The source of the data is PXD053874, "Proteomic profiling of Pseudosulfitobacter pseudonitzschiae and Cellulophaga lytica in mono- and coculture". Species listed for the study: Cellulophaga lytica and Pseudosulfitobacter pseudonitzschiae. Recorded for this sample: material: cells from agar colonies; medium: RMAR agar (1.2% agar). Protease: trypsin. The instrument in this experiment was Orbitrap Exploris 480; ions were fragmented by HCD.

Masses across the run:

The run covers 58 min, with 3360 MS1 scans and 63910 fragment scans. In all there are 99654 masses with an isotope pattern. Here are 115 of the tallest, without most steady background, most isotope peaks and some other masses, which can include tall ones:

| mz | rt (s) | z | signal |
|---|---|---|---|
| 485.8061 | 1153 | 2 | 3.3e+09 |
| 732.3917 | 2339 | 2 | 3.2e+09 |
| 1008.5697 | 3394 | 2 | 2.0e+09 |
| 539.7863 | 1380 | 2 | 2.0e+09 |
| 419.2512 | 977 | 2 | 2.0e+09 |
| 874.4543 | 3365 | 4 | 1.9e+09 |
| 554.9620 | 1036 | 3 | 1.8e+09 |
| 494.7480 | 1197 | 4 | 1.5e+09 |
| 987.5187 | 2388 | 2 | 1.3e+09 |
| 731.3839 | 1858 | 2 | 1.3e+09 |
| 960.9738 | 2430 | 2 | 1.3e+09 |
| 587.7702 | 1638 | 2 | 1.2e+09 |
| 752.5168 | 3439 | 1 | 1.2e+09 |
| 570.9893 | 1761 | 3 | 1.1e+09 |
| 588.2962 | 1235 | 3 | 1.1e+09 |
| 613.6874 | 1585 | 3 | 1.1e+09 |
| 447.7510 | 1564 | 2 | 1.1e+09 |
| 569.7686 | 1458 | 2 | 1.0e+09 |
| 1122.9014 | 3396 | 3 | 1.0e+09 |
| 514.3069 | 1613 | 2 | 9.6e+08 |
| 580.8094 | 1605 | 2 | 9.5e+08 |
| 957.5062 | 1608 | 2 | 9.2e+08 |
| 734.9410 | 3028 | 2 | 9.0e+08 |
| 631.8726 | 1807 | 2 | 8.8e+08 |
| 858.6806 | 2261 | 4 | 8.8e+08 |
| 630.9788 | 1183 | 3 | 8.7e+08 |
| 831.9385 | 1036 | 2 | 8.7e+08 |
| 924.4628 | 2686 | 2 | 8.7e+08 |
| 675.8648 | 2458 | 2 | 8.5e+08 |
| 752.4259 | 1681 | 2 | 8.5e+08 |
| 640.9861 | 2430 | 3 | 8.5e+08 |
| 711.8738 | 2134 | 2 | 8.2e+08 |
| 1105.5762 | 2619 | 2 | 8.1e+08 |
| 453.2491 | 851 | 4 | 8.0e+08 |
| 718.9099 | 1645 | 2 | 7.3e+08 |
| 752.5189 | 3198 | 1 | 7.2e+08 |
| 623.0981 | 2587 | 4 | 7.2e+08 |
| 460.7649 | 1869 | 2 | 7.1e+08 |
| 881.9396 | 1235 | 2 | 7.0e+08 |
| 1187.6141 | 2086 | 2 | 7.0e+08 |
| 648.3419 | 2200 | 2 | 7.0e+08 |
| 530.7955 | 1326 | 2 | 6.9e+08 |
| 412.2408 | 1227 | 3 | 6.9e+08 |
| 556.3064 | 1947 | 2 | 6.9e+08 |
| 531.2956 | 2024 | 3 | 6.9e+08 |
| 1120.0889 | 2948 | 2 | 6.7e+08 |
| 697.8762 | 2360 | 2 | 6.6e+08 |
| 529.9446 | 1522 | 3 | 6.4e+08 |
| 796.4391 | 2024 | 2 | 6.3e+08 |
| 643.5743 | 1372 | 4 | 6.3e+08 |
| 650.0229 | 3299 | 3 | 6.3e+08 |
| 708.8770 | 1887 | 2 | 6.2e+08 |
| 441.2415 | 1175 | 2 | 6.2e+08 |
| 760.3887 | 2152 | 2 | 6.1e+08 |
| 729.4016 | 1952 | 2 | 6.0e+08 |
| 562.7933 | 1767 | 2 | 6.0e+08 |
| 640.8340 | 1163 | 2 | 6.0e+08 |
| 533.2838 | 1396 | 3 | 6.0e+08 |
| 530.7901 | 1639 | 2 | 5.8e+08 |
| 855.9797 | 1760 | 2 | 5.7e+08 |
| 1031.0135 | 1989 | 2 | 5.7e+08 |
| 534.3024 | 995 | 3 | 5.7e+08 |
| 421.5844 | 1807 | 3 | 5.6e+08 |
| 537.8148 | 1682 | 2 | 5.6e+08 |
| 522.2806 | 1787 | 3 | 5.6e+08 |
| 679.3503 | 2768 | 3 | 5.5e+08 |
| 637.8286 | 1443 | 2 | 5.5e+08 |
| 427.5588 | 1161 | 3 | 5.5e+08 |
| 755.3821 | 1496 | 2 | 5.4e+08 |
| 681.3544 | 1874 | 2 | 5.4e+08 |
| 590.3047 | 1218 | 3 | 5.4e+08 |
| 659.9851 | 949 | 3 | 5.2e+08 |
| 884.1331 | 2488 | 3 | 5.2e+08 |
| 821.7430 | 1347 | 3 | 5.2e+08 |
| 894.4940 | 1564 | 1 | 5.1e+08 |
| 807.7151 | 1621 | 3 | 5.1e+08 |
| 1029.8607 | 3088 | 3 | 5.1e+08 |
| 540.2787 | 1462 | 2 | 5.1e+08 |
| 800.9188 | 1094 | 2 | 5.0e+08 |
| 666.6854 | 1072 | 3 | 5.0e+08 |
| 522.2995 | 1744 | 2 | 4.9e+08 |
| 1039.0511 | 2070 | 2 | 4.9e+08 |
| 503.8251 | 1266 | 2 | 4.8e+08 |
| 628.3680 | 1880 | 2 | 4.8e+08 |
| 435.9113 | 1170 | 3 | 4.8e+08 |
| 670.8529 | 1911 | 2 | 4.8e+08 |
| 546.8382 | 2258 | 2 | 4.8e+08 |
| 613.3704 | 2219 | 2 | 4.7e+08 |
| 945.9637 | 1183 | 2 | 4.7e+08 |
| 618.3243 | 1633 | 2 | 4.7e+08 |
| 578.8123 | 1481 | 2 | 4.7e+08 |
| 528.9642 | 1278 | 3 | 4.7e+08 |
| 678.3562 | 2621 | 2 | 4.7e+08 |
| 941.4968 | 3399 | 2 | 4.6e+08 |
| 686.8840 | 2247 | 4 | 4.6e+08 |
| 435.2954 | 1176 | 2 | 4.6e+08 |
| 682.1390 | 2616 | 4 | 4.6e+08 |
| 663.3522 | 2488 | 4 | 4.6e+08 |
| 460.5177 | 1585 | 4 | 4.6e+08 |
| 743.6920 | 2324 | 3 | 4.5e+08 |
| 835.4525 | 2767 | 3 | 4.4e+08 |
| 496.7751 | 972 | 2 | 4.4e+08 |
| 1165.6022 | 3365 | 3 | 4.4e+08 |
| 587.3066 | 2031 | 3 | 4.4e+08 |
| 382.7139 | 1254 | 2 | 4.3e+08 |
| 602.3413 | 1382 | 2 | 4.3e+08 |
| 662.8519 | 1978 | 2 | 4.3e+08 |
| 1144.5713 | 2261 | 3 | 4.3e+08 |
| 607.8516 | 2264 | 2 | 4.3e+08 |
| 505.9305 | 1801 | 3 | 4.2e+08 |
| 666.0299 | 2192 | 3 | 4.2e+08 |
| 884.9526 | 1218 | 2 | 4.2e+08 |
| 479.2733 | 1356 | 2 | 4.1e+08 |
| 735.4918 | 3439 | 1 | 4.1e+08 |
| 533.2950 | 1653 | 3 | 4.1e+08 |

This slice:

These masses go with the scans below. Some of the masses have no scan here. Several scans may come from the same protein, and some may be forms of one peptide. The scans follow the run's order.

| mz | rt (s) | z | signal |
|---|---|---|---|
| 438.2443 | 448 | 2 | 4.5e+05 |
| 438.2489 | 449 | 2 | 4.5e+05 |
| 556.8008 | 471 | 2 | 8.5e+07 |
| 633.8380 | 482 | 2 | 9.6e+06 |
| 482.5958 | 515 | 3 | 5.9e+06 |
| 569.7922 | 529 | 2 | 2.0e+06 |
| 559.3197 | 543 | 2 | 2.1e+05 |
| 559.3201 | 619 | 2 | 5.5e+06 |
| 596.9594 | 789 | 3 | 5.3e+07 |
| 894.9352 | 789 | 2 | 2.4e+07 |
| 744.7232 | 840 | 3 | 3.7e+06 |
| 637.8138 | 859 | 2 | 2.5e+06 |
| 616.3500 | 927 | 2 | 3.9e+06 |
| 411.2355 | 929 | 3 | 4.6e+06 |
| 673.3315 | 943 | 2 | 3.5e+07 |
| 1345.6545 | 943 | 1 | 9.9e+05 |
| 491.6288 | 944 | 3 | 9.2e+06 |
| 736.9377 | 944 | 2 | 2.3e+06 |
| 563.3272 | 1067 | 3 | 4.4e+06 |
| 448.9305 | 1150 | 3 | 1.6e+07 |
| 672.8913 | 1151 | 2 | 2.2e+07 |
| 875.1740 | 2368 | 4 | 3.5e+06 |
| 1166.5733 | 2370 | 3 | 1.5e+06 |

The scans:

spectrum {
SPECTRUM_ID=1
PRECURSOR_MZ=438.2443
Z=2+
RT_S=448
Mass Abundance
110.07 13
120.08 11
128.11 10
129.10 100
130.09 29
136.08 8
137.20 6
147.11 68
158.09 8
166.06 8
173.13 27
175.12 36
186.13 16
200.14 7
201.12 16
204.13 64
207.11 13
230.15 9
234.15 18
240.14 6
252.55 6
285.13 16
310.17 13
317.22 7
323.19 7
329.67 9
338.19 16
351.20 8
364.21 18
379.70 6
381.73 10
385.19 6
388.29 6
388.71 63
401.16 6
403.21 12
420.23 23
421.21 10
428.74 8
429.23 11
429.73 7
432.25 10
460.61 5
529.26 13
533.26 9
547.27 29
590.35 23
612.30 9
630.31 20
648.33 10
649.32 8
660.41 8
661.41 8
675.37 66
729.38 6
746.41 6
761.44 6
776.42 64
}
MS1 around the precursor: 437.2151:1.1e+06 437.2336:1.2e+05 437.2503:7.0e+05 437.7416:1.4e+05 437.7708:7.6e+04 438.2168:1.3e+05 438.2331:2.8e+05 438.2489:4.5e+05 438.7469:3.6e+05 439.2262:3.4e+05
Fragment matches:
129.10  y1-H2O
130.09  y1-NH3
147.11  y1
173.13  a2
201.12  b2
230.15  int. TK
329.67  y6-NH3²⁺
338.19  y6²⁺
379.70  y7-H2O²⁺
388.71  y7²⁺
429.73  parent-NH3²⁺
432.25  y4
529.26  y5-H2O
547.27  y5
612.30  b6-H2O
630.31  b6
675.37  y6
729.38  b7
776.42  y7
Peptide: VTKDDAVK - strong
From: Dihydrolipoyllysine-residue succinyltransferase component of 2-oxoglutarate dehydrogenase complex (Celly_1821, F0RC10)

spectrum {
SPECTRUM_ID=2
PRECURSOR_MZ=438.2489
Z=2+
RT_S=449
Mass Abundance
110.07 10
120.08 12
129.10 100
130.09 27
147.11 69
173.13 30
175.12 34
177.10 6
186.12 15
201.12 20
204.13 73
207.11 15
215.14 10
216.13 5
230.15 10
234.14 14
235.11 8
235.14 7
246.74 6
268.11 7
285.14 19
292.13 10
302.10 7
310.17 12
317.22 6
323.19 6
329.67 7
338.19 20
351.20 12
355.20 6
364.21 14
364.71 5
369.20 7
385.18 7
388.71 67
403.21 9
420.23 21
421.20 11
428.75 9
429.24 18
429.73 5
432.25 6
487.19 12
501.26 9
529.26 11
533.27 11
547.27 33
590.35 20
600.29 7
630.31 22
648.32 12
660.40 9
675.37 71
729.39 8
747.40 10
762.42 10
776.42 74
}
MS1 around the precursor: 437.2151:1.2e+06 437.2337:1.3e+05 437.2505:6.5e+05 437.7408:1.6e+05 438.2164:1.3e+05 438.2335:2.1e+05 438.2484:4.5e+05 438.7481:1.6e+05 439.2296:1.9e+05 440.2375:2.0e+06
Same precursor as scan 1 and at about the same time. Recurring here: scan 1's b6, y1, y4, y5, y6, y6²⁺, y7 and y7²⁺.
Fragment matches:
129.10  y1-H2O
130.09  y1-NH3
147.11  y1
173.13  a2
201.12  b2
230.15  int. TK
302.10  int. DDA
317.22  y3
329.67  y6-NH3²⁺
338.19  y6²⁺
388.71  y7²⁺
429.24  parent-H2O²⁺
429.73  parent-NH3²⁺
432.25  y4
529.26  y5-H2O
547.27  y5
630.31  b6
675.37  y6
776.42  y7
Peptide: VTKDDAVK - strong
From: Dihydrolipoyllysine-residue succinyltransferase component of 2-oxoglutarate dehydrogenase complex (Celly_1821, F0RC10)

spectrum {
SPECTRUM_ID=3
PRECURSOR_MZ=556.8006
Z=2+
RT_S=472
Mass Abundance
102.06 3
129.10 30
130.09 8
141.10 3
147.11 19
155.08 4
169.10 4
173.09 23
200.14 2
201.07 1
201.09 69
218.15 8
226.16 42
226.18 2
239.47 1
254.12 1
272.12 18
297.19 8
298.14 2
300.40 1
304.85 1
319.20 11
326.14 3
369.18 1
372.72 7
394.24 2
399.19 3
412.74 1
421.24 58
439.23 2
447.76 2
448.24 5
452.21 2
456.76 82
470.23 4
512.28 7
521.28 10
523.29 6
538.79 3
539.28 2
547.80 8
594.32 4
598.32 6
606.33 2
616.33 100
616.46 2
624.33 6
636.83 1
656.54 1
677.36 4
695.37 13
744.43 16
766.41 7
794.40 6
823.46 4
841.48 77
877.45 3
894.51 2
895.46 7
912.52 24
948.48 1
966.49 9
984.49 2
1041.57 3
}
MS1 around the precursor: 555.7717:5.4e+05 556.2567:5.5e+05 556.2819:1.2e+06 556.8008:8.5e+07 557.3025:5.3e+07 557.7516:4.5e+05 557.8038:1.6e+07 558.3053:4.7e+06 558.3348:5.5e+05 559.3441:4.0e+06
Fragment matches:
102.06  E immonium
129.10  y1-H2O
130.09  y1-NH3
141.10  int. AP-CO
147.11  y1
169.10  int. AP
173.09  a2
200.14  y2-H2O
201.09  b2
218.15  y2
226.16  int. PK
254.12  b3-H2O
272.12  b3
297.19  int. APK
298.14  int. EAP
319.20  y3
369.18  b4
372.72  y7²⁺
394.24  int. APKP
421.24  y8²⁺
439.23  b9-H2O²⁺
447.76  y9-H2O²⁺
448.24  y4
456.76  y9²⁺
470.23  int. PAETA
512.28  y10-H2O²⁺
521.28  y10²⁺
523.29  int. PKPAE
547.80  parent-H2O²⁺
594.32  b6
598.32  y6-H2O
616.33  y6
624.33  int. PKPAET
744.43  y7
766.41  a8
794.40  b8
823.46  y8-H2O
841.48  y8
877.45  b9-H2O
894.51  y9-H2O
895.46  b9
912.52  y9
948.48  b10-H2O
966.49  b10
Peptide: AEAPKPAETAK - very strong
From: Dihydrolipoyllysine-residue succinyltransferase component of 2-oxoglutarate dehydrogenase complex (Celly_1821, F0RC10)

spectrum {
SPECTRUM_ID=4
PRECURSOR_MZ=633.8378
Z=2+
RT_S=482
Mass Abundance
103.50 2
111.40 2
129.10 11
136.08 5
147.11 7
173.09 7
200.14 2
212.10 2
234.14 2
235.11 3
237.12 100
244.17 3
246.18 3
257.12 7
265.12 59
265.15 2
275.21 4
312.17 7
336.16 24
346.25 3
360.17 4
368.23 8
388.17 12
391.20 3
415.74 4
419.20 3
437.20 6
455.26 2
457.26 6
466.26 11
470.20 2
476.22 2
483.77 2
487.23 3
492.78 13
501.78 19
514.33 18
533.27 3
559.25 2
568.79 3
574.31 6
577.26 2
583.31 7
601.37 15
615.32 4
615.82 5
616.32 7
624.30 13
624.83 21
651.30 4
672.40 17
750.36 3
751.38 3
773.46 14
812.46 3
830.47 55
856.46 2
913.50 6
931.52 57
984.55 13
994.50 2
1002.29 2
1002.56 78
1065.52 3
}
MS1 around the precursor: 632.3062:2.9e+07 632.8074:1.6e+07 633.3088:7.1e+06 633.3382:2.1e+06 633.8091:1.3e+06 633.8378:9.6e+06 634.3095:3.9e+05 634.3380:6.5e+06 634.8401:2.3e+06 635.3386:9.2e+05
Fragment matches:
129.10  y1-H2O
136.08  Y immonium
147.11  y1
173.09  int. AT
200.14  int. AK
235.11  int. YA
237.12  a2
265.12  b2
275.21  y2
336.16  b3
346.25  y3
368.23  int. PAAK
415.74  y9²⁺
419.20  b4-H2O
437.20  b4
457.26  y10-H2O²⁺
466.26  y10²⁺
476.22  b5-H2O
492.78  y11-H2O²⁺
501.78  y11²⁺
514.33  y5
574.31  y12-H2O²⁺
577.26  b6-H2O
583.31  y12²⁺
601.37  y6
624.83  parent-H2O²⁺
672.40  y7
773.46  y8
812.46  y9-H2O
830.47  y9
931.52  y10
984.55  y11-H2O
1002.56  y11
Peptide: TYATGTASPAAKK - very strong
From: Dihydrolipoyllysine-residue succinyltransferase component of 2-oxoglutarate dehydrogenase complex (Celly_1821, F0RC10)

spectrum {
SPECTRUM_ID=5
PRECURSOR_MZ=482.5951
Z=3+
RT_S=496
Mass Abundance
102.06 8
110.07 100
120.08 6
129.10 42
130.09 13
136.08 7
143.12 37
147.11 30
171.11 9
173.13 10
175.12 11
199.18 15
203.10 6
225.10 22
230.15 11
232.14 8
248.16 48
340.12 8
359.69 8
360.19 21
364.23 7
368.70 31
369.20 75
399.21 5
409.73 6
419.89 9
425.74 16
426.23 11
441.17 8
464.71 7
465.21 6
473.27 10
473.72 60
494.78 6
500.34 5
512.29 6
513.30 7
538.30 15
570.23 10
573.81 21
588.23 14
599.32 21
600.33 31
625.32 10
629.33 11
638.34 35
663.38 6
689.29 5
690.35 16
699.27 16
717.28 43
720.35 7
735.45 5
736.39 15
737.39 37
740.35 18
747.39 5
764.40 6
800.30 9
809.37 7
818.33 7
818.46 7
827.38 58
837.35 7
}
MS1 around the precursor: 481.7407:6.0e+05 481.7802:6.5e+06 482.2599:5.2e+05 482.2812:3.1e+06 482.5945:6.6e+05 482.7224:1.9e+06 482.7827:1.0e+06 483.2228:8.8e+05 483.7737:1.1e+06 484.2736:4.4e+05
Fragment matches:
102.06  E immonium
143.12  a2
171.11  b2
175.12  y1
232.14  y2
409.73  y8²⁺
494.78  y10²⁺
538.30  y11²⁺
573.81  y12²⁺
629.33  y13-H2O²⁺
638.34  y13²⁺
690.35  y7
Peptide: GIEASAVKGTGKDGR - very strong
From: Dihydrolipoyllysine-residue succinyltransferase component of 2-oxoglutarate dehydrogenase complex (Celly_1821, F0RC10)
Likely also present: HSDTFETK (2+), giving y1 147.11, b2 225.10, y2 248.16, b3 340.12, b4 441.17, y5 625.32, b6 717.28, y6 740.35, y7 827.38

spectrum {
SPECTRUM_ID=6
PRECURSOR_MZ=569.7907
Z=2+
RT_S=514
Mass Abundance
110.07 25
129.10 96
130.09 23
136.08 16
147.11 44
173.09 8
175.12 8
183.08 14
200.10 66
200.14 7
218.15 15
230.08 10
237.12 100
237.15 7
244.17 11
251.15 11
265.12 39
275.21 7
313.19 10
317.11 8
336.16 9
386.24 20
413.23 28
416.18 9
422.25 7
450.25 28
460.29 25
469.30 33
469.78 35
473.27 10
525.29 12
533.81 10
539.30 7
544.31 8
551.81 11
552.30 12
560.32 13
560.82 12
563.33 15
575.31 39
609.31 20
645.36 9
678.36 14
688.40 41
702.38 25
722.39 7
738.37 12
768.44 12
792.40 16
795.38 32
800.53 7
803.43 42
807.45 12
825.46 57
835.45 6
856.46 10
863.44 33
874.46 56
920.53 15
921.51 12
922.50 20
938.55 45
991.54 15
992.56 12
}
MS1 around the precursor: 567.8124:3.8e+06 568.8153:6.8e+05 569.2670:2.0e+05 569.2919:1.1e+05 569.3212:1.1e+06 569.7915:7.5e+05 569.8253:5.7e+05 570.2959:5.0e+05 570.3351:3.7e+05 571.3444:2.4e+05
Against scan 4, the neutral mass is about 128.09 Da lighter. Recurring here: that scan's b2, b3 and y1. Moved by the same mass: scan 4's y3 to 218.15 (y2 here), y5 to 386.24 (y4 here), y6 to 473.27 (y5 here), y7 to 544.31 (y6 here), y8 to 645.36 (y7 here).
Fragment matches:
129.10  y1-H2O
130.09  y1-NH3
136.08  Y immonium
147.11  y1
200.14  y2-H2O
218.15  y2
237.12  a2
265.12  b2
336.16  b3
386.24  y4
473.27  y5
544.31  y6
645.36  y7
702.38  y8
803.43  y9
856.46  y10-H2O
874.46  y10
Peptide: TYATGTASPAAK - very strong
From: Dihydrolipoyllysine-residue succinyltransferase component of 2-oxoglutarate dehydrogenase complex (Celly_1821, F0RC10)
Likely also present: AQLHIDGGAKK (2+), giving b2 200.10, y2 275.21, b3 313.19, b4 450.25, y5 460.29, b5 563.33, b6 678.36, y7 688.40, b8 792.40, y8 825.46, b9 863.44, y9 938.55, b10 991.54

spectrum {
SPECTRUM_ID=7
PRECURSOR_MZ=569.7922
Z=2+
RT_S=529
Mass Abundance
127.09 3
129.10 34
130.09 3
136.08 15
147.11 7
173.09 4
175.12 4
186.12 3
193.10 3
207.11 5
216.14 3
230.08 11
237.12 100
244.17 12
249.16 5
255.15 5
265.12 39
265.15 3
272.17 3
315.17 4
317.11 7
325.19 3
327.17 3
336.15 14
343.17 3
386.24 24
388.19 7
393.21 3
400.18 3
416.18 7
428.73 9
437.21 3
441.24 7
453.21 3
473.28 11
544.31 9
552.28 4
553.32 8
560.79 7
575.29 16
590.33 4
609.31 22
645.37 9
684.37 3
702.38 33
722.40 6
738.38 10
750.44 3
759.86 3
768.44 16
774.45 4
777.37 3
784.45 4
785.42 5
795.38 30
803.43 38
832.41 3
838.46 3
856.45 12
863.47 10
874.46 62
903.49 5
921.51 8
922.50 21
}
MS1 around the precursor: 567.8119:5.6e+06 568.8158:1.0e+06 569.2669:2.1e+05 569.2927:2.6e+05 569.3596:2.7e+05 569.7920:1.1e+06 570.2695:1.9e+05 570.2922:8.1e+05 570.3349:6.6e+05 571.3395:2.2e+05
Same precursor as scan 6 and at about the same time. The peaks in common include scan 6's y1, y4, y5, y6, y7, y8, y9 and y10.
Fragment matches:
129.10  y1-H2O
130.09  y1-NH3
136.08  Y immonium
147.11  y1
173.09  int. AT
237.12  a2
265.12  b2
327.17  int. ASPA
336.15  b3
343.17  y8-NH3²⁺
386.24  y4
393.21  y9-H2O²⁺
428.73  y10-H2O²⁺
473.28  y5
544.31  y6
560.79  parent-H2O²⁺
645.37  y7
684.37  y8-H2O
702.38  y8
785.42  y9-H2O
803.43  y9
856.45  y10-H2O
874.46  y10
Peptide: TYATGTASPAAK - very strong
From: Dihydrolipoyllysine-residue succinyltransferase component of 2-oxoglutarate dehydrogenase complex (Celly_1821, F0RC10)

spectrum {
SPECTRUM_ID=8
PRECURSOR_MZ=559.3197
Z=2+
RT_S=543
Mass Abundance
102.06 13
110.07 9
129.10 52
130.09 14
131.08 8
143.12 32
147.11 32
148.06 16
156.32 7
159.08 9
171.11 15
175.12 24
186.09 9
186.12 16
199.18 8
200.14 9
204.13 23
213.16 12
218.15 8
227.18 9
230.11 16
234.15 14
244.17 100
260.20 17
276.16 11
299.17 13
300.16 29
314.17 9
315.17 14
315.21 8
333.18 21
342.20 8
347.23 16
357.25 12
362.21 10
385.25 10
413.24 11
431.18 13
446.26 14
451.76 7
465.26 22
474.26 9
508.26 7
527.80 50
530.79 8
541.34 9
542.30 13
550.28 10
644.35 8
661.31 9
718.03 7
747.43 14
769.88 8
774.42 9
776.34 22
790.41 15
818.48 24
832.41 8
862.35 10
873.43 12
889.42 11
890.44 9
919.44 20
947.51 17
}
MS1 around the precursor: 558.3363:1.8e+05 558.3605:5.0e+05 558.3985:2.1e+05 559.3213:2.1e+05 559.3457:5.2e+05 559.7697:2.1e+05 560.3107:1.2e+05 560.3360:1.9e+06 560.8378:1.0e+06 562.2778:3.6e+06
Relative to scan 5, this peptide measures about 328.14 Da lighter. The peaks in common include scan 5's b2. Shifted by that mass, divided by the ion's charge: scan 5's y7 to 362.21 (y4 here), y13²⁺ to 474.26 (y10²⁺ here).
Fragment matches:
102.06  E immonium
129.10  y1-H2O
130.09  y1-NH3
143.12  a2
147.11  y1
171.11  b2
186.12  y2-H2O
204.13  y2
230.11  int. ASA
300.16  b3
314.17  int. IEA
362.21  y4
465.26  y10-H2O²⁺
474.26  y10²⁺
747.43  y8
818.48  y9
947.51  y10
Peptide: GIEASAVKGTGK - strong
From: Dihydrolipoyllysine-residue succinyltransferase component of 2-oxoglutarate dehydrogenase complex (Celly_1821, F0RC10)

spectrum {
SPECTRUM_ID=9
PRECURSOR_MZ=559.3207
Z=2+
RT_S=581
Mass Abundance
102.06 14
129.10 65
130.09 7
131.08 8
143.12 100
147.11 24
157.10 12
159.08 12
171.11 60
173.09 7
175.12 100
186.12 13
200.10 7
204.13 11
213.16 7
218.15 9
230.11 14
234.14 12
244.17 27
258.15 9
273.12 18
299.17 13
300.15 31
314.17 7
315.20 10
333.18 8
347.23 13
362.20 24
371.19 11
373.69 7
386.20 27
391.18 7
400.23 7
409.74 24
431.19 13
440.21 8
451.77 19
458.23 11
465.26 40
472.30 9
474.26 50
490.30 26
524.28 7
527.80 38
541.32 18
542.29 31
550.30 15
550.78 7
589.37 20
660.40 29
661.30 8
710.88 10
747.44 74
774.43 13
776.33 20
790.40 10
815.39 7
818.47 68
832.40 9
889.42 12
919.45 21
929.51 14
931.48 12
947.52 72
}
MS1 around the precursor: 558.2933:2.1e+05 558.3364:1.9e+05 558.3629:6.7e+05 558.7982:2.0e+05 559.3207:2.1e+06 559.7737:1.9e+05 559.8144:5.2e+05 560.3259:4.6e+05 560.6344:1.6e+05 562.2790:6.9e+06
The same precursor as scan 8. Shared peaks include that scan's b3, y1, y2, y4, y8, y9, y10 and y10²⁺.
Fragment matches:
102.06  E immonium
129.10  y1-H2O
130.09  y1-NH3
131.08  int. AS-CO
143.12  a2
147.11  y1
159.08  int. AS
171.11  b2
186.12  y2-H2O
204.13  y2
230.11  int. ASA
258.15  int. SAV
300.15  b3
314.17  int. IEA
362.20  y4
371.19  b4
409.74  y9²⁺
440.21  b5-H2O
458.23  b5
465.26  y10-H2O²⁺
474.26  y10²⁺
490.30  y5
589.37  y6
660.40  y7
747.44  y8
818.47  y9
929.51  y10-H2O
947.52  y10
Peptide: GIEASAVKGTGK - strong
From: Dihydrolipoyllysine-residue succinyltransferase component of 2-oxoglutarate dehydrogenase complex (Celly_1821, F0RC10)

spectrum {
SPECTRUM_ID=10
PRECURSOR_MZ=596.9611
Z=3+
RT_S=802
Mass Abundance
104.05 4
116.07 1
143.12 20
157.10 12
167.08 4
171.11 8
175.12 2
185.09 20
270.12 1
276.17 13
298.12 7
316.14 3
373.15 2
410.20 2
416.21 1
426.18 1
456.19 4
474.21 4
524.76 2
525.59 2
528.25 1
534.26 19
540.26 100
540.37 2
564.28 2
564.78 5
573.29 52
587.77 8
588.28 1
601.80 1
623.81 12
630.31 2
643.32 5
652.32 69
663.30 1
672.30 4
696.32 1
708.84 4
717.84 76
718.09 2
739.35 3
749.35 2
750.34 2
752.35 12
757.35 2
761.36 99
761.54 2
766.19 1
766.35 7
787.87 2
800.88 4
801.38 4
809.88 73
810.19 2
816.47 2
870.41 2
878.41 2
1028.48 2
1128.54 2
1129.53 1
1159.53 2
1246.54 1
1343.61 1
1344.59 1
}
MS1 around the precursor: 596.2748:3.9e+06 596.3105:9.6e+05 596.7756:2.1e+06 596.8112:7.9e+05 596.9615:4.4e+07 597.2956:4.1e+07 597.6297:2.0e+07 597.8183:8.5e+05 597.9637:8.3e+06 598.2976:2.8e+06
Fragment matches:
104.05  M immonium
143.12  a2
157.10  int. PS-CO
167.08  int. PS-H2O
171.11  b2
175.12  y1
185.09  int. PS
276.17  y2
298.12  int. PSM-H2O
316.14  int. PSM
373.15  int. PSMG
524.76  y10²⁺
540.26  y16³⁺
564.28  y11-H2O²⁺
564.78  y11-NH3²⁺
573.29  y11²⁺
623.81  y12²⁺
643.32  y13-H2O²⁺
652.32  y13²⁺
708.84  y14-H2O²⁺
717.84  y14²⁺
752.35  y15-H2O²⁺
757.35  b16²⁺
761.36  y15²⁺
800.88  y16-H2O²⁺
801.38  y16-NH3²⁺
809.88  y16²⁺
1128.54  y11-NH3
Peptide: AVPSMGTPTTGGNRGETR - very strong
From: Dihydrolipoyllysine-residue succinyltransferase component of 2-oxoglutarate dehydrogenase complex (Celly_1821, F0RC10)

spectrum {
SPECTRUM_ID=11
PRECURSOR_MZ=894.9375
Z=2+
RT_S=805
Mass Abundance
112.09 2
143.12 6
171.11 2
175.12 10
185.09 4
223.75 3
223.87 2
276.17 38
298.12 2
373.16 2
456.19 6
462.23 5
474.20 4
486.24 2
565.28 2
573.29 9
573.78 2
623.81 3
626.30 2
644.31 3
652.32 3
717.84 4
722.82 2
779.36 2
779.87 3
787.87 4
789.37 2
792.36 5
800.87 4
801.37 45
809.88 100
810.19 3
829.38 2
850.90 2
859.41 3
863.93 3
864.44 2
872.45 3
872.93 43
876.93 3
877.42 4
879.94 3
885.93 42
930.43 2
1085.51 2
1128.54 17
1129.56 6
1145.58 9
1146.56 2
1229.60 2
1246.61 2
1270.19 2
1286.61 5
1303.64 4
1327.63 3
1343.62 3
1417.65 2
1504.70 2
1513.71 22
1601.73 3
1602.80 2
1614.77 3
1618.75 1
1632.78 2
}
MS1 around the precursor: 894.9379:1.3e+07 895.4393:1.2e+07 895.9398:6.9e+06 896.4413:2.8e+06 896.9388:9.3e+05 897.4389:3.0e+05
Same neutral mass as scan 10, at another charge and at about the same time. The peaks in common include scan 10's b2, y1, y2, y11²⁺, y12²⁺, y13²⁺, y14²⁺ and y16²⁺.
Fragment matches:
112.09  R-NH3 immonium
143.12  a2
171.11  b2
175.12  y1
185.09  int. PS
276.17  y2
462.23  y4
474.20  int. PSMGT
486.24  b5
573.29  y11²⁺
623.81  y12²⁺
626.30  b7-H2O
644.31  b7
652.32  y13²⁺
717.84  y14²⁺
800.87  y16-H2O²⁺
801.37  y16-NH3²⁺
809.88  y16²⁺
829.38  y8-NH3
850.90  y17-NH3²⁺
859.41  y17²⁺
885.93  parent-H2O²⁺
930.43  y9-NH3
1128.54  y11-NH3
1145.58  y11
1229.60  y12-NH3
1246.61  y12
1286.61  y13-NH3
1303.64  y13
1327.63  b14
1417.65  y14-NH3
1504.70  y15-NH3
1513.71  b16
1601.73  y16-NH3
1614.77  b17
1618.75  y16
Peptide: AVPSMGTPTTGGNRGETR - very strong
From: Dihydrolipoyllysine-residue succinyltransferase component of 2-oxoglutarate dehydrogenase complex (Celly_1821, F0RC10)

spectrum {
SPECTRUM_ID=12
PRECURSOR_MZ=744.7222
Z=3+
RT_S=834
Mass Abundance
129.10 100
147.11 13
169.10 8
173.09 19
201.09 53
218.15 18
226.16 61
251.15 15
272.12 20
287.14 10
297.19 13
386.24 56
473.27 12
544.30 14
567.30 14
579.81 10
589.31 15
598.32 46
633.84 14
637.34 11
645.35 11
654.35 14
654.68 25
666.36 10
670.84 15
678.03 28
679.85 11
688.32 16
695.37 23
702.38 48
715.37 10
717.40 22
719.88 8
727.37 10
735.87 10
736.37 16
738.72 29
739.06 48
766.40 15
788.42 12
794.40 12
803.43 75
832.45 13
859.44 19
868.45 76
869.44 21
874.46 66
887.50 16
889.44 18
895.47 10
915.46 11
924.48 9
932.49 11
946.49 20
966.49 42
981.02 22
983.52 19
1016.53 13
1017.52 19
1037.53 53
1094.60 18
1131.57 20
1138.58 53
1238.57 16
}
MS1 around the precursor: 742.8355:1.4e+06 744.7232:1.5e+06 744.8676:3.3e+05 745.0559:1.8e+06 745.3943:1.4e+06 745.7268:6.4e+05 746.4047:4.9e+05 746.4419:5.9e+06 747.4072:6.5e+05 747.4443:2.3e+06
Compared with scan 7, the neutral mass is about 1093.57 Da heavier. Recurring here: that scan's y1, y4, y5, y7, y8, y9 and y10.
Fragment matches:
129.10  y1-H2O
147.11  y1
169.10  int. AP
173.09  a2
201.09  b2
218.15  y2
226.16  int. PK
272.12  b3
297.19  int. APK
386.24  y4
473.27  y5
589.31  b12-H2O²⁺
598.32  b12²⁺
633.84  y13²⁺
645.35  y7
654.35  y20³⁺
654.68  y20³⁺+i
670.84  b13-H2O²⁺
678.03  y21³⁺
679.85  b13²⁺
702.38  y8
715.37  b14²⁺
719.88  y15²⁺
738.72  parent-H2O³⁺
739.06  parent-NH3³⁺
794.40  b8
803.43  y9
859.44  y18-H2O²⁺
868.45  y18²⁺
874.46  y10
915.46  b19-NH3²⁺
932.49  y19²⁺
966.49  b10
981.02  y20²⁺
1016.53  y21²⁺
1037.53  y11
1094.60  b11
1138.58  y12
Peptide: AEAPKPAETAKTYATGTASPAAK - very strong
From: Dihydrolipoyllysine-residue succinyltransferase component of 2-oxoglutarate dehydrogenase complex (Celly_1821, F0RC10)

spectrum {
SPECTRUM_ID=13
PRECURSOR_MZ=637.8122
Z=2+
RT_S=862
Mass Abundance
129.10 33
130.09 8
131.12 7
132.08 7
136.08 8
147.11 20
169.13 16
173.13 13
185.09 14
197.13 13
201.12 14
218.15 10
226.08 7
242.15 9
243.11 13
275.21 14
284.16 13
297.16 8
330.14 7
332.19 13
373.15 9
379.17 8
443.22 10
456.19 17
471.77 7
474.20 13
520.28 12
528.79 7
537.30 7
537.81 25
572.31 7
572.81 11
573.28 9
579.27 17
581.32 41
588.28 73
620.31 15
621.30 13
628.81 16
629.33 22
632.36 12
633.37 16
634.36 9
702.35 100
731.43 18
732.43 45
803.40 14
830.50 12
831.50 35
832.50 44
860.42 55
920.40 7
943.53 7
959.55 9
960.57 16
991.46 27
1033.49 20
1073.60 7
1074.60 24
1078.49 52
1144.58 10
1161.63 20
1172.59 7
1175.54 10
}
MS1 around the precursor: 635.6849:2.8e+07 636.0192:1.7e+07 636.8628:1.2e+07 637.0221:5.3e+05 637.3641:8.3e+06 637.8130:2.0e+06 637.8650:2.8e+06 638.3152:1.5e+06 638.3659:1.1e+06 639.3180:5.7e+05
Fragment matches:
169.13  a2
197.13  b2
284.16  b3
330.14  int. TGGN
373.15  int. PSMG
474.20  int. PSMGT
573.28  b6
579.27  y12-H2O²⁺
588.28  y12²⁺
628.81  parent-H2O²⁺
702.35  y7
803.40  y8
860.42  y9
991.46  y10
1078.49  y11
1175.54  y12
Peptide: VPSMGTPTTGGNR - very strong
From: Dihydrolipoyllysine-residue succinyltransferase component of 2-oxoglutarate dehydrogenase complex (Celly_1821, F0RC10)

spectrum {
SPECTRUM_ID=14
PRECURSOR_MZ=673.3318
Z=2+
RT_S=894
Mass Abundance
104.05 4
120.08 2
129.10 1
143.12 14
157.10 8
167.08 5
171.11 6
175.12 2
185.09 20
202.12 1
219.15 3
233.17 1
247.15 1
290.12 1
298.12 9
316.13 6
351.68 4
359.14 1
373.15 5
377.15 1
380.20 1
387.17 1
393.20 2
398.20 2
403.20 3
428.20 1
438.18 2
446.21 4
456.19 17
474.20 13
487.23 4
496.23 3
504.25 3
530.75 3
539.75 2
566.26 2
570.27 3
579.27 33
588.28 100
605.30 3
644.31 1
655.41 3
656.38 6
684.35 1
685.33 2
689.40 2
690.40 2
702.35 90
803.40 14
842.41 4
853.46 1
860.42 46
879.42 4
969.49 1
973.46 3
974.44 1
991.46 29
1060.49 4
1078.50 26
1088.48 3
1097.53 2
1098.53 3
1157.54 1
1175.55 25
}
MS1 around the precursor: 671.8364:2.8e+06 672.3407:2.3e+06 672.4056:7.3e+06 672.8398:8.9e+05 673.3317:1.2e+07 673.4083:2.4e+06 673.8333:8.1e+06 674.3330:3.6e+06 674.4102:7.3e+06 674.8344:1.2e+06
Compared with scan 13, the neutral mass is about 71.04 Da heavier. Shared peaks include scan 13's y7, y8, y9, y10, y11, y12 and y12²⁺. Moved by the same mass: that scan's b6 to 644.31 (b7 here).
Fragment matches:
104.05  M immonium
143.12  a2
157.10  int. PS-CO
167.08  int. PS-H2O
171.11  b2
175.12  y1
185.09  int. PS
290.12  int. MGT
298.12  int. PSM-H2O
316.13  int. PSM
351.68  y7²⁺
373.15  int. PSMG
377.15  int. SMGT
387.17  int. MGTP
393.20  y8-H2O²⁺
403.20  y4
474.20  int. PSMGT
487.23  y5-NH3
496.23  y10²⁺
504.25  y5
530.75  y11-H2O²⁺
539.75  y11²⁺
579.27  y12-H2O²⁺
588.28  y12²⁺
605.30  y6
644.31  b7
684.35  y7-H2O
685.33  y7-NH3
702.35  y7
803.40  y8
842.41  b9
860.42  y9
973.46  y10-H2O
974.44  y10-NH3
991.46  y10
1060.49  y11-H2O
1078.50  y11
1157.54  y12-H2O
1175.55  y12
Peptide: AVPSMGTPTTGGNR - very strong
From: Dihydrolipoyllysine-residue succinyltransferase component of 2-oxoglutarate dehydrogenase complex (Celly_1821, F0RC10)

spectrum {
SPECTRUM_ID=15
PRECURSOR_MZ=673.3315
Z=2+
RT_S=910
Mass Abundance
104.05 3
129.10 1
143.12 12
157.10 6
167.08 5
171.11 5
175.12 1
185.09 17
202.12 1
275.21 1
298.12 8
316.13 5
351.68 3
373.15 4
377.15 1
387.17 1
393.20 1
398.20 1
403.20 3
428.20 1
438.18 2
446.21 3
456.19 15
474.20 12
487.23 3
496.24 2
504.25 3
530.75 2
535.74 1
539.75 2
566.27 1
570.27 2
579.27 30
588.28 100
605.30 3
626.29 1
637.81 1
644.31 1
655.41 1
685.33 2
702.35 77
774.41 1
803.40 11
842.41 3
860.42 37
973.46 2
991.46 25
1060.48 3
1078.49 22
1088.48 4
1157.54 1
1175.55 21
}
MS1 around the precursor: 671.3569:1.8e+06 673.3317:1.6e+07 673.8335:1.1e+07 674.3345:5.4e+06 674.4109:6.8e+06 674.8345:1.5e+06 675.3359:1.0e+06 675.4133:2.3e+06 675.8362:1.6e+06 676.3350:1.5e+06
The same precursor as scan 14 and at about the same time. The peaks in common include scan 14's y7²⁺, y8, y9, y10, y11, y11²⁺, y12 and y12²⁺.
Fragment matches:
104.05  M immonium
143.12  a2
157.10  int. PS-CO
167.08  int. PS-H2O
171.11  b2
175.12  y1
185.09  int. PS
298.12  int. PSM-H2O
316.13  int. PSM
351.68  y7²⁺
373.15  int. PSMG
377.15  int. SMGT
387.17  int. MGTP
393.20  y8-H2O²⁺
403.20  y4
474.20  int. PSMGT
487.23  y5-NH3
504.25  y5
530.75  y11-H2O²⁺
539.75  y11²⁺
579.27  y12-H2O²⁺
588.28  y12²⁺
605.30  y6
626.29  b7-H2O
637.81  y13²⁺
644.31  b7
685.33  y7-NH3
702.35  y7
803.40  y8
842.41  b9
860.42  y9
973.46  y10-H2O
991.46  y10
1060.48  y11-H2O
1078.49  y11
1157.54  y12-H2O
1175.55  y12
Peptide: AVPSMGTPTTGGNR - very strong
From: Dihydrolipoyllysine-residue succinyltransferase component of 2-oxoglutarate dehydrogenase complex (Celly_1821, F0RC10)

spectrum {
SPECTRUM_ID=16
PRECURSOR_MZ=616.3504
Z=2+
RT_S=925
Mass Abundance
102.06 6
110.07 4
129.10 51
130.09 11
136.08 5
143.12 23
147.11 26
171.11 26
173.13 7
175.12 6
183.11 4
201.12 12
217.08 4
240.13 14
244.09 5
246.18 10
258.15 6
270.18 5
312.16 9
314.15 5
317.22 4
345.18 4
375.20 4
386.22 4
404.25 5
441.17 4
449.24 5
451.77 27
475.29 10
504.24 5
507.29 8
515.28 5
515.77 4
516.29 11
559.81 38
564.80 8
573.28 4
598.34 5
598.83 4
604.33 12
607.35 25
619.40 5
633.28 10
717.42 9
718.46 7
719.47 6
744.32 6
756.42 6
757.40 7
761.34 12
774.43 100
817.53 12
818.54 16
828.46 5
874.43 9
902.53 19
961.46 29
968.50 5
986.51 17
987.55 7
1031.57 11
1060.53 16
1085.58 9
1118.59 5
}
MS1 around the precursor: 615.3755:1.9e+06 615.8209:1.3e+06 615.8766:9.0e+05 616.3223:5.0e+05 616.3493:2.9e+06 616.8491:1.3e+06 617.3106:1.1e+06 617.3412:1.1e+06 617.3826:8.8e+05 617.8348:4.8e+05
Fragment matches:
102.06  E immonium
129.10  y1-H2O
130.09  y1-NH3
143.12  int. GI-CO
147.11  y1
171.11  int. GI
173.13  a2
183.11  b2-H2O
201.12  b2
217.08  int. SE
240.13  int. EK-H2O
246.18  y2
258.15  int. EK
312.16  b3-H2O
317.22  y3
345.18  int. SEK
404.25  y4
449.24  b9-H2O²⁺
451.77  y9²⁺
475.29  y5
507.29  y10-H2O²⁺
515.28  b5
516.29  y10²⁺
559.81  y11²⁺
604.33  y6
607.35  parent-H2O²⁺
717.42  y7
756.42  y8-H2O
757.40  b7
774.43  y8
828.46  b8
902.53  y9
968.50  b10-H2O
986.51  b10
1031.57  y10
1085.58  b11
1118.59  y11
Peptide: LSEKGIEASAVK - very strong
From: Dihydrolipoyllysine-residue succinyltransferase component of 2-oxoglutarate dehydrogenase complex (Celly_1821, F0RC10)

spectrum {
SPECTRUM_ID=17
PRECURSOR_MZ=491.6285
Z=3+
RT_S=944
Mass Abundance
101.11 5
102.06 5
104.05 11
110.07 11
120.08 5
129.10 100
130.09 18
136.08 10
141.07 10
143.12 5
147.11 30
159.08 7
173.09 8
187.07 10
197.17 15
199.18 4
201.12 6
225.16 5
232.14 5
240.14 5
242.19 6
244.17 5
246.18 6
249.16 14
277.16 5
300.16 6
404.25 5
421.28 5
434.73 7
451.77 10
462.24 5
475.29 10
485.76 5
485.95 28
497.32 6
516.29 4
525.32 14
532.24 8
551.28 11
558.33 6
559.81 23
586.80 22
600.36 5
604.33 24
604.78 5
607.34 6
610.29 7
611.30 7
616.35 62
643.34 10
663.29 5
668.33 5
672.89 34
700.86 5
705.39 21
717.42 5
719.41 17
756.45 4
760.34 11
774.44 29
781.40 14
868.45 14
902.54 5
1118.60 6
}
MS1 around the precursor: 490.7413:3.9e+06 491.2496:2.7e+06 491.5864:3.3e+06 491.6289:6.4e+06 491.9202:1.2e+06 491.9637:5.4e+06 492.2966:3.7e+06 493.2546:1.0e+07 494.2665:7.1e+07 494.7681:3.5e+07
Against scan 16, this peptide measures about 241.18 Da heavier. Recurring here: that scan's y6, y7, y8, y9, y9²⁺, y10²⁺, y11 and y11²⁺.
Fragment matches:
101.11  a1
102.06  E immonium
129.10  y1-H2O
130.09  y1-NH3
141.07  int. AS-H2O
147.11  y1
159.08  int. AS
201.12  int. LS
225.16  b2-NH3
242.19  b2
246.18  y2
300.16  int. GIE
404.25  y4
451.77  y9²⁺
475.29  y5
485.95  parent-NH3³⁺
516.29  y10²⁺
559.81  y11²⁺
604.33  y6
607.34  y12-H2O²⁺
616.35  y12²⁺
672.89  y13²⁺
717.42  y7
774.44  y8
902.54  y9
1118.60  y11
Peptide: KILSEKGIEASAVK - very strong
From: Dihydrolipoyllysine-residue succinyltransferase component of 2-oxoglutarate dehydrogenase complex (Celly_1821, F0RC10)

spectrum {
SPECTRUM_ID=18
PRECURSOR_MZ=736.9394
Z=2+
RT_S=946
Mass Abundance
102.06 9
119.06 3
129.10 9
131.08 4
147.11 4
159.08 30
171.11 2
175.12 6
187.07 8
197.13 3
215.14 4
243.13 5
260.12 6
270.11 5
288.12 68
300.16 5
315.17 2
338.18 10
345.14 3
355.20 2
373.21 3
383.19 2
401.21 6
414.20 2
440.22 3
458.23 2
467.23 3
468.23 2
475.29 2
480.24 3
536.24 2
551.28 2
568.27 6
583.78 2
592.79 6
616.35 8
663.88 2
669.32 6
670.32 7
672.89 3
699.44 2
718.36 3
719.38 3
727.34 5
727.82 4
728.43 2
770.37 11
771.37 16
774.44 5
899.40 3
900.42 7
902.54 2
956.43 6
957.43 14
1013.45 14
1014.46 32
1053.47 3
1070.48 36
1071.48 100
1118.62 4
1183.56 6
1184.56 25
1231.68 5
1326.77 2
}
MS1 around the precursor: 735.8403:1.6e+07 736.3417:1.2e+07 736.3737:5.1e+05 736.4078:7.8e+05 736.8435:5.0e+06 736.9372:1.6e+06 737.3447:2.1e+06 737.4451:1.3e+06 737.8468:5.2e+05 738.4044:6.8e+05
Same neutral mass as scan 17, in a different charge state and at about the same time. Shared peaks include that scan's y1, y5, y8, y9, y11, y12²⁺ and y13²⁺.
Fragment matches:
102.06  E immonium
129.10  y1-H2O
147.11  y1
475.29  y5
616.35  y12²⁺
663.88  b13²⁺
672.89  y13²⁺
699.44  b6
728.43  parent-NH3²⁺
774.44  y8
902.54  y9
1118.62  y11
1231.68  y12
1326.77  b13
Peptide: KILSEKGIEASAVK - strong
From: Dihydrolipoyllysine-residue succinyltransferase component of 2-oxoglutarate dehydrogenase complex (Celly_1821, F0RC10)

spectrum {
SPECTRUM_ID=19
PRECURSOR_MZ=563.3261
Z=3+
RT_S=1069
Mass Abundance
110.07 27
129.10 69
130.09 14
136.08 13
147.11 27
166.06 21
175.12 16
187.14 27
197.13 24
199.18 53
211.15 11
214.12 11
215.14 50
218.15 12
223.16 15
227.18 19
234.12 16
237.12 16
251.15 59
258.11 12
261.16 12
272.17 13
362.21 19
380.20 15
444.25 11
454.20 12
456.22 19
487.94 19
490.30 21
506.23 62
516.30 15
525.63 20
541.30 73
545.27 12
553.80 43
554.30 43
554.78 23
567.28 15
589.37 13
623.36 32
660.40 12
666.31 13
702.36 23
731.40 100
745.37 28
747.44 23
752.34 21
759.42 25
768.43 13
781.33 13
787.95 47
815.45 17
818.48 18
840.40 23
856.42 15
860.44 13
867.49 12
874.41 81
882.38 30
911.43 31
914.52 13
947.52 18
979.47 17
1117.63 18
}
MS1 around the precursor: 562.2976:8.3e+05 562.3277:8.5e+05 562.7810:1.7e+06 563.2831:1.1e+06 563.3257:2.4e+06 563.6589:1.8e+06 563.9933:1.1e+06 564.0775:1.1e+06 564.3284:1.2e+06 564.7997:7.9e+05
Against scan 9, this peptide measures about 570.33 Da heavier. The peaks in common include scan 9's y1, y4, y5, y6, y7, y8, y9 and y10.
Fragment matches:
129.10  y1-H2O
130.09  y1-NH3
147.11  y1
199.18  a2
227.18  b2
362.21  y4
487.94  y15³⁺
490.30  y5
525.63  y16³⁺
541.30  b11-H2O²⁺
589.37  y6
623.36  y13²⁺
660.40  y7
731.40  y15²⁺
747.44  y8
787.95  y16²⁺
818.48  y9
947.52  y10
1117.63  y12
Peptide: ILSEKGIEASAVKGTGK - very strong
From: Dihydrolipoyllysine-residue succinyltransferase component of 2-oxoglutarate dehydrogenase complex (Celly_1821, F0RC10)

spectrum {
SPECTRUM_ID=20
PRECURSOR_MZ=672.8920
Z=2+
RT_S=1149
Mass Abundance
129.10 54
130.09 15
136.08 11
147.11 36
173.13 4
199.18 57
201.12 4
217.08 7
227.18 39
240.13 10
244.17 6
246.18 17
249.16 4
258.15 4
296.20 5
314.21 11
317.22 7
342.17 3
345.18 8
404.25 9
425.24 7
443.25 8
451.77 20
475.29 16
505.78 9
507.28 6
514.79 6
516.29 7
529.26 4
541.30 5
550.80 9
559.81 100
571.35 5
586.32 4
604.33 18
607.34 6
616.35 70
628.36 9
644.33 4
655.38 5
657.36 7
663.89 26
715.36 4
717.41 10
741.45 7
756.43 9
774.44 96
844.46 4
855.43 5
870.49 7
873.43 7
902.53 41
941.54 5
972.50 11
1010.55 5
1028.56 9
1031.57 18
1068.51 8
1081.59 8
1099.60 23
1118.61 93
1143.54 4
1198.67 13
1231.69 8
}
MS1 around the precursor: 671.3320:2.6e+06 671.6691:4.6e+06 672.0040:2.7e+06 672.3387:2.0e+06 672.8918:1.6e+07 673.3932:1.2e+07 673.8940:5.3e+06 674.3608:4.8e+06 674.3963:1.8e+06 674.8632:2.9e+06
Compared with scan 16, the neutral mass is about 113.08 Da heavier. Recurring here: scan 16's y7, y8, y9, y9²⁺, y10, y10²⁺, y11 and y11²⁺. Moved by the same mass: that scan's b2 to 314.21 (b3 here), b5 to 628.36 (b6 here), b7 to 870.49 (b8 here), b8 to 941.54 (b9 here), b10 to 1099.60 (b11 here).
Fragment matches:
129.10  y1-H2O
130.09  y1-NH3
147.11  y1
173.13  int. LS-CO
199.18  a2
201.12  int. LS
217.08  int. SE
227.18  b2
240.13  int. EK-H2O
246.18  y2
258.15  int. EK
296.20  b3-H2O
314.21  b3
317.22  y3
345.18  int. SEK
404.25  y4
425.24  b4-H2O
443.25  b4
451.77  y9²⁺
475.29  y5
505.78  b10-H2O²⁺
507.28  y10-H2O²⁺
514.79  b10²⁺
516.29  y10²⁺
541.30  b11-H2O²⁺
550.80  y11-H2O²⁺
559.81  y11²⁺
571.35  b5
586.32  y6-H2O
604.33  y6
607.34  y12-H2O²⁺
616.35  y12²⁺
628.36  b6
663.89  parent-H2O²⁺
717.41  y7
741.45  b7
756.43  y8-H2O
774.44  y8
870.49  b8
902.53  y9
941.54  b9
1010.55  b10-H2O
1028.56  b10
1031.57  y10
1081.59  b11-H2O
1099.60  b11
1118.61  y11
1198.67  b12
1231.69  y12
Peptide: ILSEKGIEASAVK - very strong
From: Dihydrolipoyllysine-residue succinyltransferase component of 2-oxoglutarate dehydrogenase complex (Celly_1821, F0RC10)

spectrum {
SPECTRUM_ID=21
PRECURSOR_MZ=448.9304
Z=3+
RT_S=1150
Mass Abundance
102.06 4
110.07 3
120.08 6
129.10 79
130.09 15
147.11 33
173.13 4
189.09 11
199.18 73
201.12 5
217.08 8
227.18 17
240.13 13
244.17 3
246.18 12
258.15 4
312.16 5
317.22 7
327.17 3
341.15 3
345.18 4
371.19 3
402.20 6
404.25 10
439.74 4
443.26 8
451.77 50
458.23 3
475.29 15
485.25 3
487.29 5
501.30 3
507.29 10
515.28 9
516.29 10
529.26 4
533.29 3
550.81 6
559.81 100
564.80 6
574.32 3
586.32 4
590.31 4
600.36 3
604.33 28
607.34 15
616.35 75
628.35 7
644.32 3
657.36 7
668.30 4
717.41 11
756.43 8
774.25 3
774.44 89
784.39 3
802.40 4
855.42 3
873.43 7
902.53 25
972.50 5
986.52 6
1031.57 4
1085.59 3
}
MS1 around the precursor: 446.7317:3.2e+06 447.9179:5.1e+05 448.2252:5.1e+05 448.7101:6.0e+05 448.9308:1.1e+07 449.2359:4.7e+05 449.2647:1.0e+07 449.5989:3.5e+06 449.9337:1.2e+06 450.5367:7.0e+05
Same neutral mass as scan 20, at another charge and at about the same time. Recurring here: scan 20's y7, y8, y9, y9²⁺, y10, y10²⁺, y11²⁺ and y12²⁺.
Fragment matches:
102.06  E immonium
129.10  y1-H2O
130.09  y1-NH3
147.11  y1
173.13  int. LS-CO
189.09  int. SE-CO
199.18  a2
201.12  int. LS
217.08  int. SE
227.18  b2
240.13  int. EK-H2O
246.18  y2
258.15  int. EK
317.22  y3
327.17  int. SEK-H2O
345.18  int. SEK
371.19  int. GIEA
402.20  int. SEKG
404.25  y4
451.77  y9²⁺
475.29  y5
507.29  y10-H2O²⁺
516.29  y10²⁺
550.81  y11-H2O²⁺
559.81  y11²⁺
586.32  y6-H2O
604.33  y6
607.34  y12-H2O²⁺
616.35  y12²⁺
717.41  y7
756.43  y8-H2O
774.44  y8
902.53  y9
1031.57  y10
Peptide: ILSEKGIEASAVK - very strong
From: Dihydrolipoyllysine-residue succinyltransferase component of 2-oxoglutarate dehydrogenase complex (Celly_1821, F0RC10)

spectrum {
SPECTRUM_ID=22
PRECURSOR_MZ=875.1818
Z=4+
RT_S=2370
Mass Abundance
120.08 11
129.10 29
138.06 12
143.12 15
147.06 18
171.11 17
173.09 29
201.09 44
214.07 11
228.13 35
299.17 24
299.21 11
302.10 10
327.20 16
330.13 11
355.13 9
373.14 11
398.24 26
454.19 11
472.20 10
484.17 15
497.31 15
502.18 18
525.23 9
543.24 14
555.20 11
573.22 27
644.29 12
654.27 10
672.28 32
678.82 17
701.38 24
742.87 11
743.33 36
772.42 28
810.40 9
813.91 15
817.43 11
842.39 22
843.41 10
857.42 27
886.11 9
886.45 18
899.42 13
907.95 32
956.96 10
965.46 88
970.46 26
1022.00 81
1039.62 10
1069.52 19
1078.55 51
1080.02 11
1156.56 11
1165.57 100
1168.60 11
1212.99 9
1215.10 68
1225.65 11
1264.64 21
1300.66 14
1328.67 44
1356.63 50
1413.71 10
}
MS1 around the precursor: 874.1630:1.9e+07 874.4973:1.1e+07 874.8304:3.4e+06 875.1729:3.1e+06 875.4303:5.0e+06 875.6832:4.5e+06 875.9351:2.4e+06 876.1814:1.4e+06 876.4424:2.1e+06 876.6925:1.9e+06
Fragment matches:
129.10  y1-H2O
143.12  int. AV-CO
171.11  int. AV
173.09  a2
201.09  b2
228.13  int. AVG
299.17  int. AVGA
302.10  int. EGD
327.20  int. VAVG
330.13  b3
373.14  int. EGDA
484.17  b5-H2O
502.18  b5
555.20  b6-H2O
573.22  b6
644.29  a7
654.27  b7-H2O
672.28  b7
678.82  y13²⁺
701.38  y6
742.87  y14²⁺
743.33  b8
772.42  y7
810.40  y23³⁺
813.91  y16²⁺
842.39  b9
857.42  y17²⁺
886.11  y26³⁺
886.45  y26³⁺+i
899.42  b10
907.95  y18²⁺
956.96  y19-NH3²⁺
965.46  y19²⁺
970.46  b11
1022.00  y20²⁺
1069.52  b12
1078.55  y21²⁺
1156.56  y22-H2O²⁺
1165.57  y22²⁺
1168.60  b13
1215.10  y23²⁺
1264.64  y24²⁺
1328.67  y26²⁺
1356.63  y13
1413.71  y28²⁺
Peptide: AEEGDAVAVGAVVC[+71.0371]LIDTSAAKPEGADDAPAKEEK - strong
From: Dihydrolipoyllysine-residue succinyltransferase component of 2-oxoglutarate dehydrogenase complex (Celly_1821, F0RC10)

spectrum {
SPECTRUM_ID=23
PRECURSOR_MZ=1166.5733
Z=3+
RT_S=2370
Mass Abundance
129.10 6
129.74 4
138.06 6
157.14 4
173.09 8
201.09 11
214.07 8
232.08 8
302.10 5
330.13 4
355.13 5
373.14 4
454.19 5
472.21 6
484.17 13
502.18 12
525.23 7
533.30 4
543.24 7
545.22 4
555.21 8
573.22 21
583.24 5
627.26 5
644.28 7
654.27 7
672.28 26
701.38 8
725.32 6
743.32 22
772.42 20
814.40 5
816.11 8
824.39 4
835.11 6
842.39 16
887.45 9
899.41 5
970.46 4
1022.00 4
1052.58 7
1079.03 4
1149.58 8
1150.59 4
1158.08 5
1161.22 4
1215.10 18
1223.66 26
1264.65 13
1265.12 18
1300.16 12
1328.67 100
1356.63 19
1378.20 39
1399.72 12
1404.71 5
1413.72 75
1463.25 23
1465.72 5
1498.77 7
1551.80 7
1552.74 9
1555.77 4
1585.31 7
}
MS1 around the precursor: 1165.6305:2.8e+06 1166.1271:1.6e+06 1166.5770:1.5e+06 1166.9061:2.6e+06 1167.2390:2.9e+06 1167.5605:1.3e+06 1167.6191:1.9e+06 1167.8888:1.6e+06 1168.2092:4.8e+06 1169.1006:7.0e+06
Same neutral mass as scan 22, in a different charge state and at about the same time. Shared peaks include that scan's y6, y7, y13, y20²⁺, y23²⁺, y24²⁺, y26²⁺ and y28²⁺.
Fragment matches:
129.10  y1-H2O
173.09  a2
201.09  b2
302.10  int. EGD
330.13  b3
373.14  int. EGDA
484.17  b5-H2O
502.18  b5
533.30  y4
545.22  a6
555.21  b6-H2O
573.22  b6
654.27  b7-H2O
672.28  b7
701.38  y6
725.32  b8-H2O
743.32  b8
772.42  y7
814.40  a9
824.39  b9-H2O
842.39  b9
887.45  y8
899.41  b10
970.46  b11
1022.00  y20²⁺
1150.59  b13-H2O
1215.10  y23²⁺
1264.65  y24²⁺
1300.16  y25²⁺
1328.67  y26²⁺
1356.63  y13
1378.20  y27²⁺
1404.71  y28-H2O²⁺
1413.72  y28²⁺
1463.25  y29²⁺
1498.77  y30²⁺
1555.77  y15
Peptide: AEEGDAVAVGAVVC[+71.0371]LIDTSAAKPEGADDAPAKEEK - strong
From: Dihydrolipoyllysine-residue succinyltransferase component of 2-oxoglutarate dehydrogenase complex (Celly_1821, F0RC10)

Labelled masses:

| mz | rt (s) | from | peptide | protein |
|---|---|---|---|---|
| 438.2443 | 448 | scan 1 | VTKDDAVK | Dihydrolipoyllysine-residue succinyltransferase component of 2-oxoglutarate dehydrogenase complex (F0RC10) |
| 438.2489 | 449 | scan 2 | VTKDDAVK | Dihydrolipoyllysine-residue succinyltransferase component of 2-oxoglutarate dehydrogenase complex (F0RC10) |
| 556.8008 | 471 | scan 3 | AEAPKPAETAK | Dihydrolipoyllysine-residue succinyltransferase component of 2-oxoglutarate dehydrogenase complex (F0RC10) |
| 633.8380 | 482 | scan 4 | TYATGTASPAAKK | Dihydrolipoyllysine-residue succinyltransferase component of 2-oxoglutarate dehydrogenase complex (F0RC10) |
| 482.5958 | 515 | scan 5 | GIEASAVKGTGKDGR | Dihydrolipoyllysine-residue succinyltransferase component of 2-oxoglutarate dehydrogenase complex (F0RC10) |
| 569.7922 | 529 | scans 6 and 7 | TYATGTASPAAK | Dihydrolipoyllysine-residue succinyltransferase component of 2-oxoglutarate dehydrogenase complex (F0RC10) |
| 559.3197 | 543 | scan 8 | GIEASAVKGTGK | Dihydrolipoyllysine-residue succinyltransferase component of 2-oxoglutarate dehydrogenase complex (F0RC10) |
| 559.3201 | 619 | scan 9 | GIEASAVKGTGK | Dihydrolipoyllysine-residue succinyltransferase component of 2-oxoglutarate dehydrogenase complex (F0RC10) |
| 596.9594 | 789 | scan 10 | AVPSMGTPTTGGNRGETR | Dihydrolipoyllysine-residue succinyltransferase component of 2-oxoglutarate dehydrogenase complex (F0RC10) |
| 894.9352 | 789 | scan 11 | AVPSMGTPTTGGNRGETR | Dihydrolipoyllysine-residue succinyltransferase component of 2-oxoglutarate dehydrogenase complex (F0RC10) |
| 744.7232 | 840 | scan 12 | AEAPKPAETAKTYATGTASPAAK | Dihydrolipoyllysine-residue succinyltransferase component of 2-oxoglutarate dehydrogenase complex (F0RC10) |
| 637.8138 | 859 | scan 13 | VPSMGTPTTGGNR | Dihydrolipoyllysine-residue succinyltransferase component of 2-oxoglutarate dehydrogenase complex (F0RC10) |
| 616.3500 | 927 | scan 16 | LSEKGIEASAVK | Dihydrolipoyllysine-residue succinyltransferase component of 2-oxoglutarate dehydrogenase complex (F0RC10) |
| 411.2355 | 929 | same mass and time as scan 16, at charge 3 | LSEKGIEASAVK | Dihydrolipoyllysine-residue succinyltransferase component of 2-oxoglutarate dehydrogenase complex (F0RC10) |
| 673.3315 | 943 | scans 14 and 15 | AVPSMGTPTTGGNR | Dihydrolipoyllysine-residue succinyltransferase component of 2-oxoglutarate dehydrogenase complex (F0RC10) |
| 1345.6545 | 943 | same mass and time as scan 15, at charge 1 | AVPSMGTPTTGGNR | Dihydrolipoyllysine-residue succinyltransferase component of 2-oxoglutarate dehydrogenase complex (F0RC10) |
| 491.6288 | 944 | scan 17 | KILSEKGIEASAVK | Dihydrolipoyllysine-residue succinyltransferase component of 2-oxoglutarate dehydrogenase complex (F0RC10) |
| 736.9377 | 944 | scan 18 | KILSEKGIEASAVK | Dihydrolipoyllysine-residue succinyltransferase component of 2-oxoglutarate dehydrogenase complex (F0RC10) |
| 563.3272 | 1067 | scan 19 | ILSEKGIEASAVKGTGK | Dihydrolipoyllysine-residue succinyltransferase component of 2-oxoglutarate dehydrogenase complex (F0RC10) |
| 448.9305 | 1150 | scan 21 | ILSEKGIEASAVK | Dihydrolipoyllysine-residue succinyltransferase component of 2-oxoglutarate dehydrogenase complex (F0RC10) |
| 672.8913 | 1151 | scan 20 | ILSEKGIEASAVK | Dihydrolipoyllysine-residue succinyltransferase component of 2-oxoglutarate dehydrogenase complex (F0RC10) |
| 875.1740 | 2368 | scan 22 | AEEGDAVAVGAVVC[+71.0371]LIDTSAAKPEGADDAPAKEEK | Dihydrolipoyllysine-residue succinyltransferase component of 2-oxoglutarate dehydrogenase complex (F0RC10) |
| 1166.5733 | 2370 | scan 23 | AEEGDAVAVGAVVC[+71.0371]LIDTSAAKPEGADDAPAKEEK | Dihydrolipoyllysine-residue succinyltransferase component of 2-oxoglutarate dehydrogenase complex (F0RC10) |

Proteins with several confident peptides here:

- Scans 1, 2, 3, 4, 5, 6, 7, 8, 9, 10, 11, 12, 13, 14, 15, 16, 17, 18, 19, 20, 21, 22 and 23: 15 peptides of Dihydrolipoyllysine-residue succinyltransferase component of 2-oxoglutarate dehydrogenase complex (Celly_1821, F0RC10). These scans cover residues 60-94 and 102-171 of its 406 residues.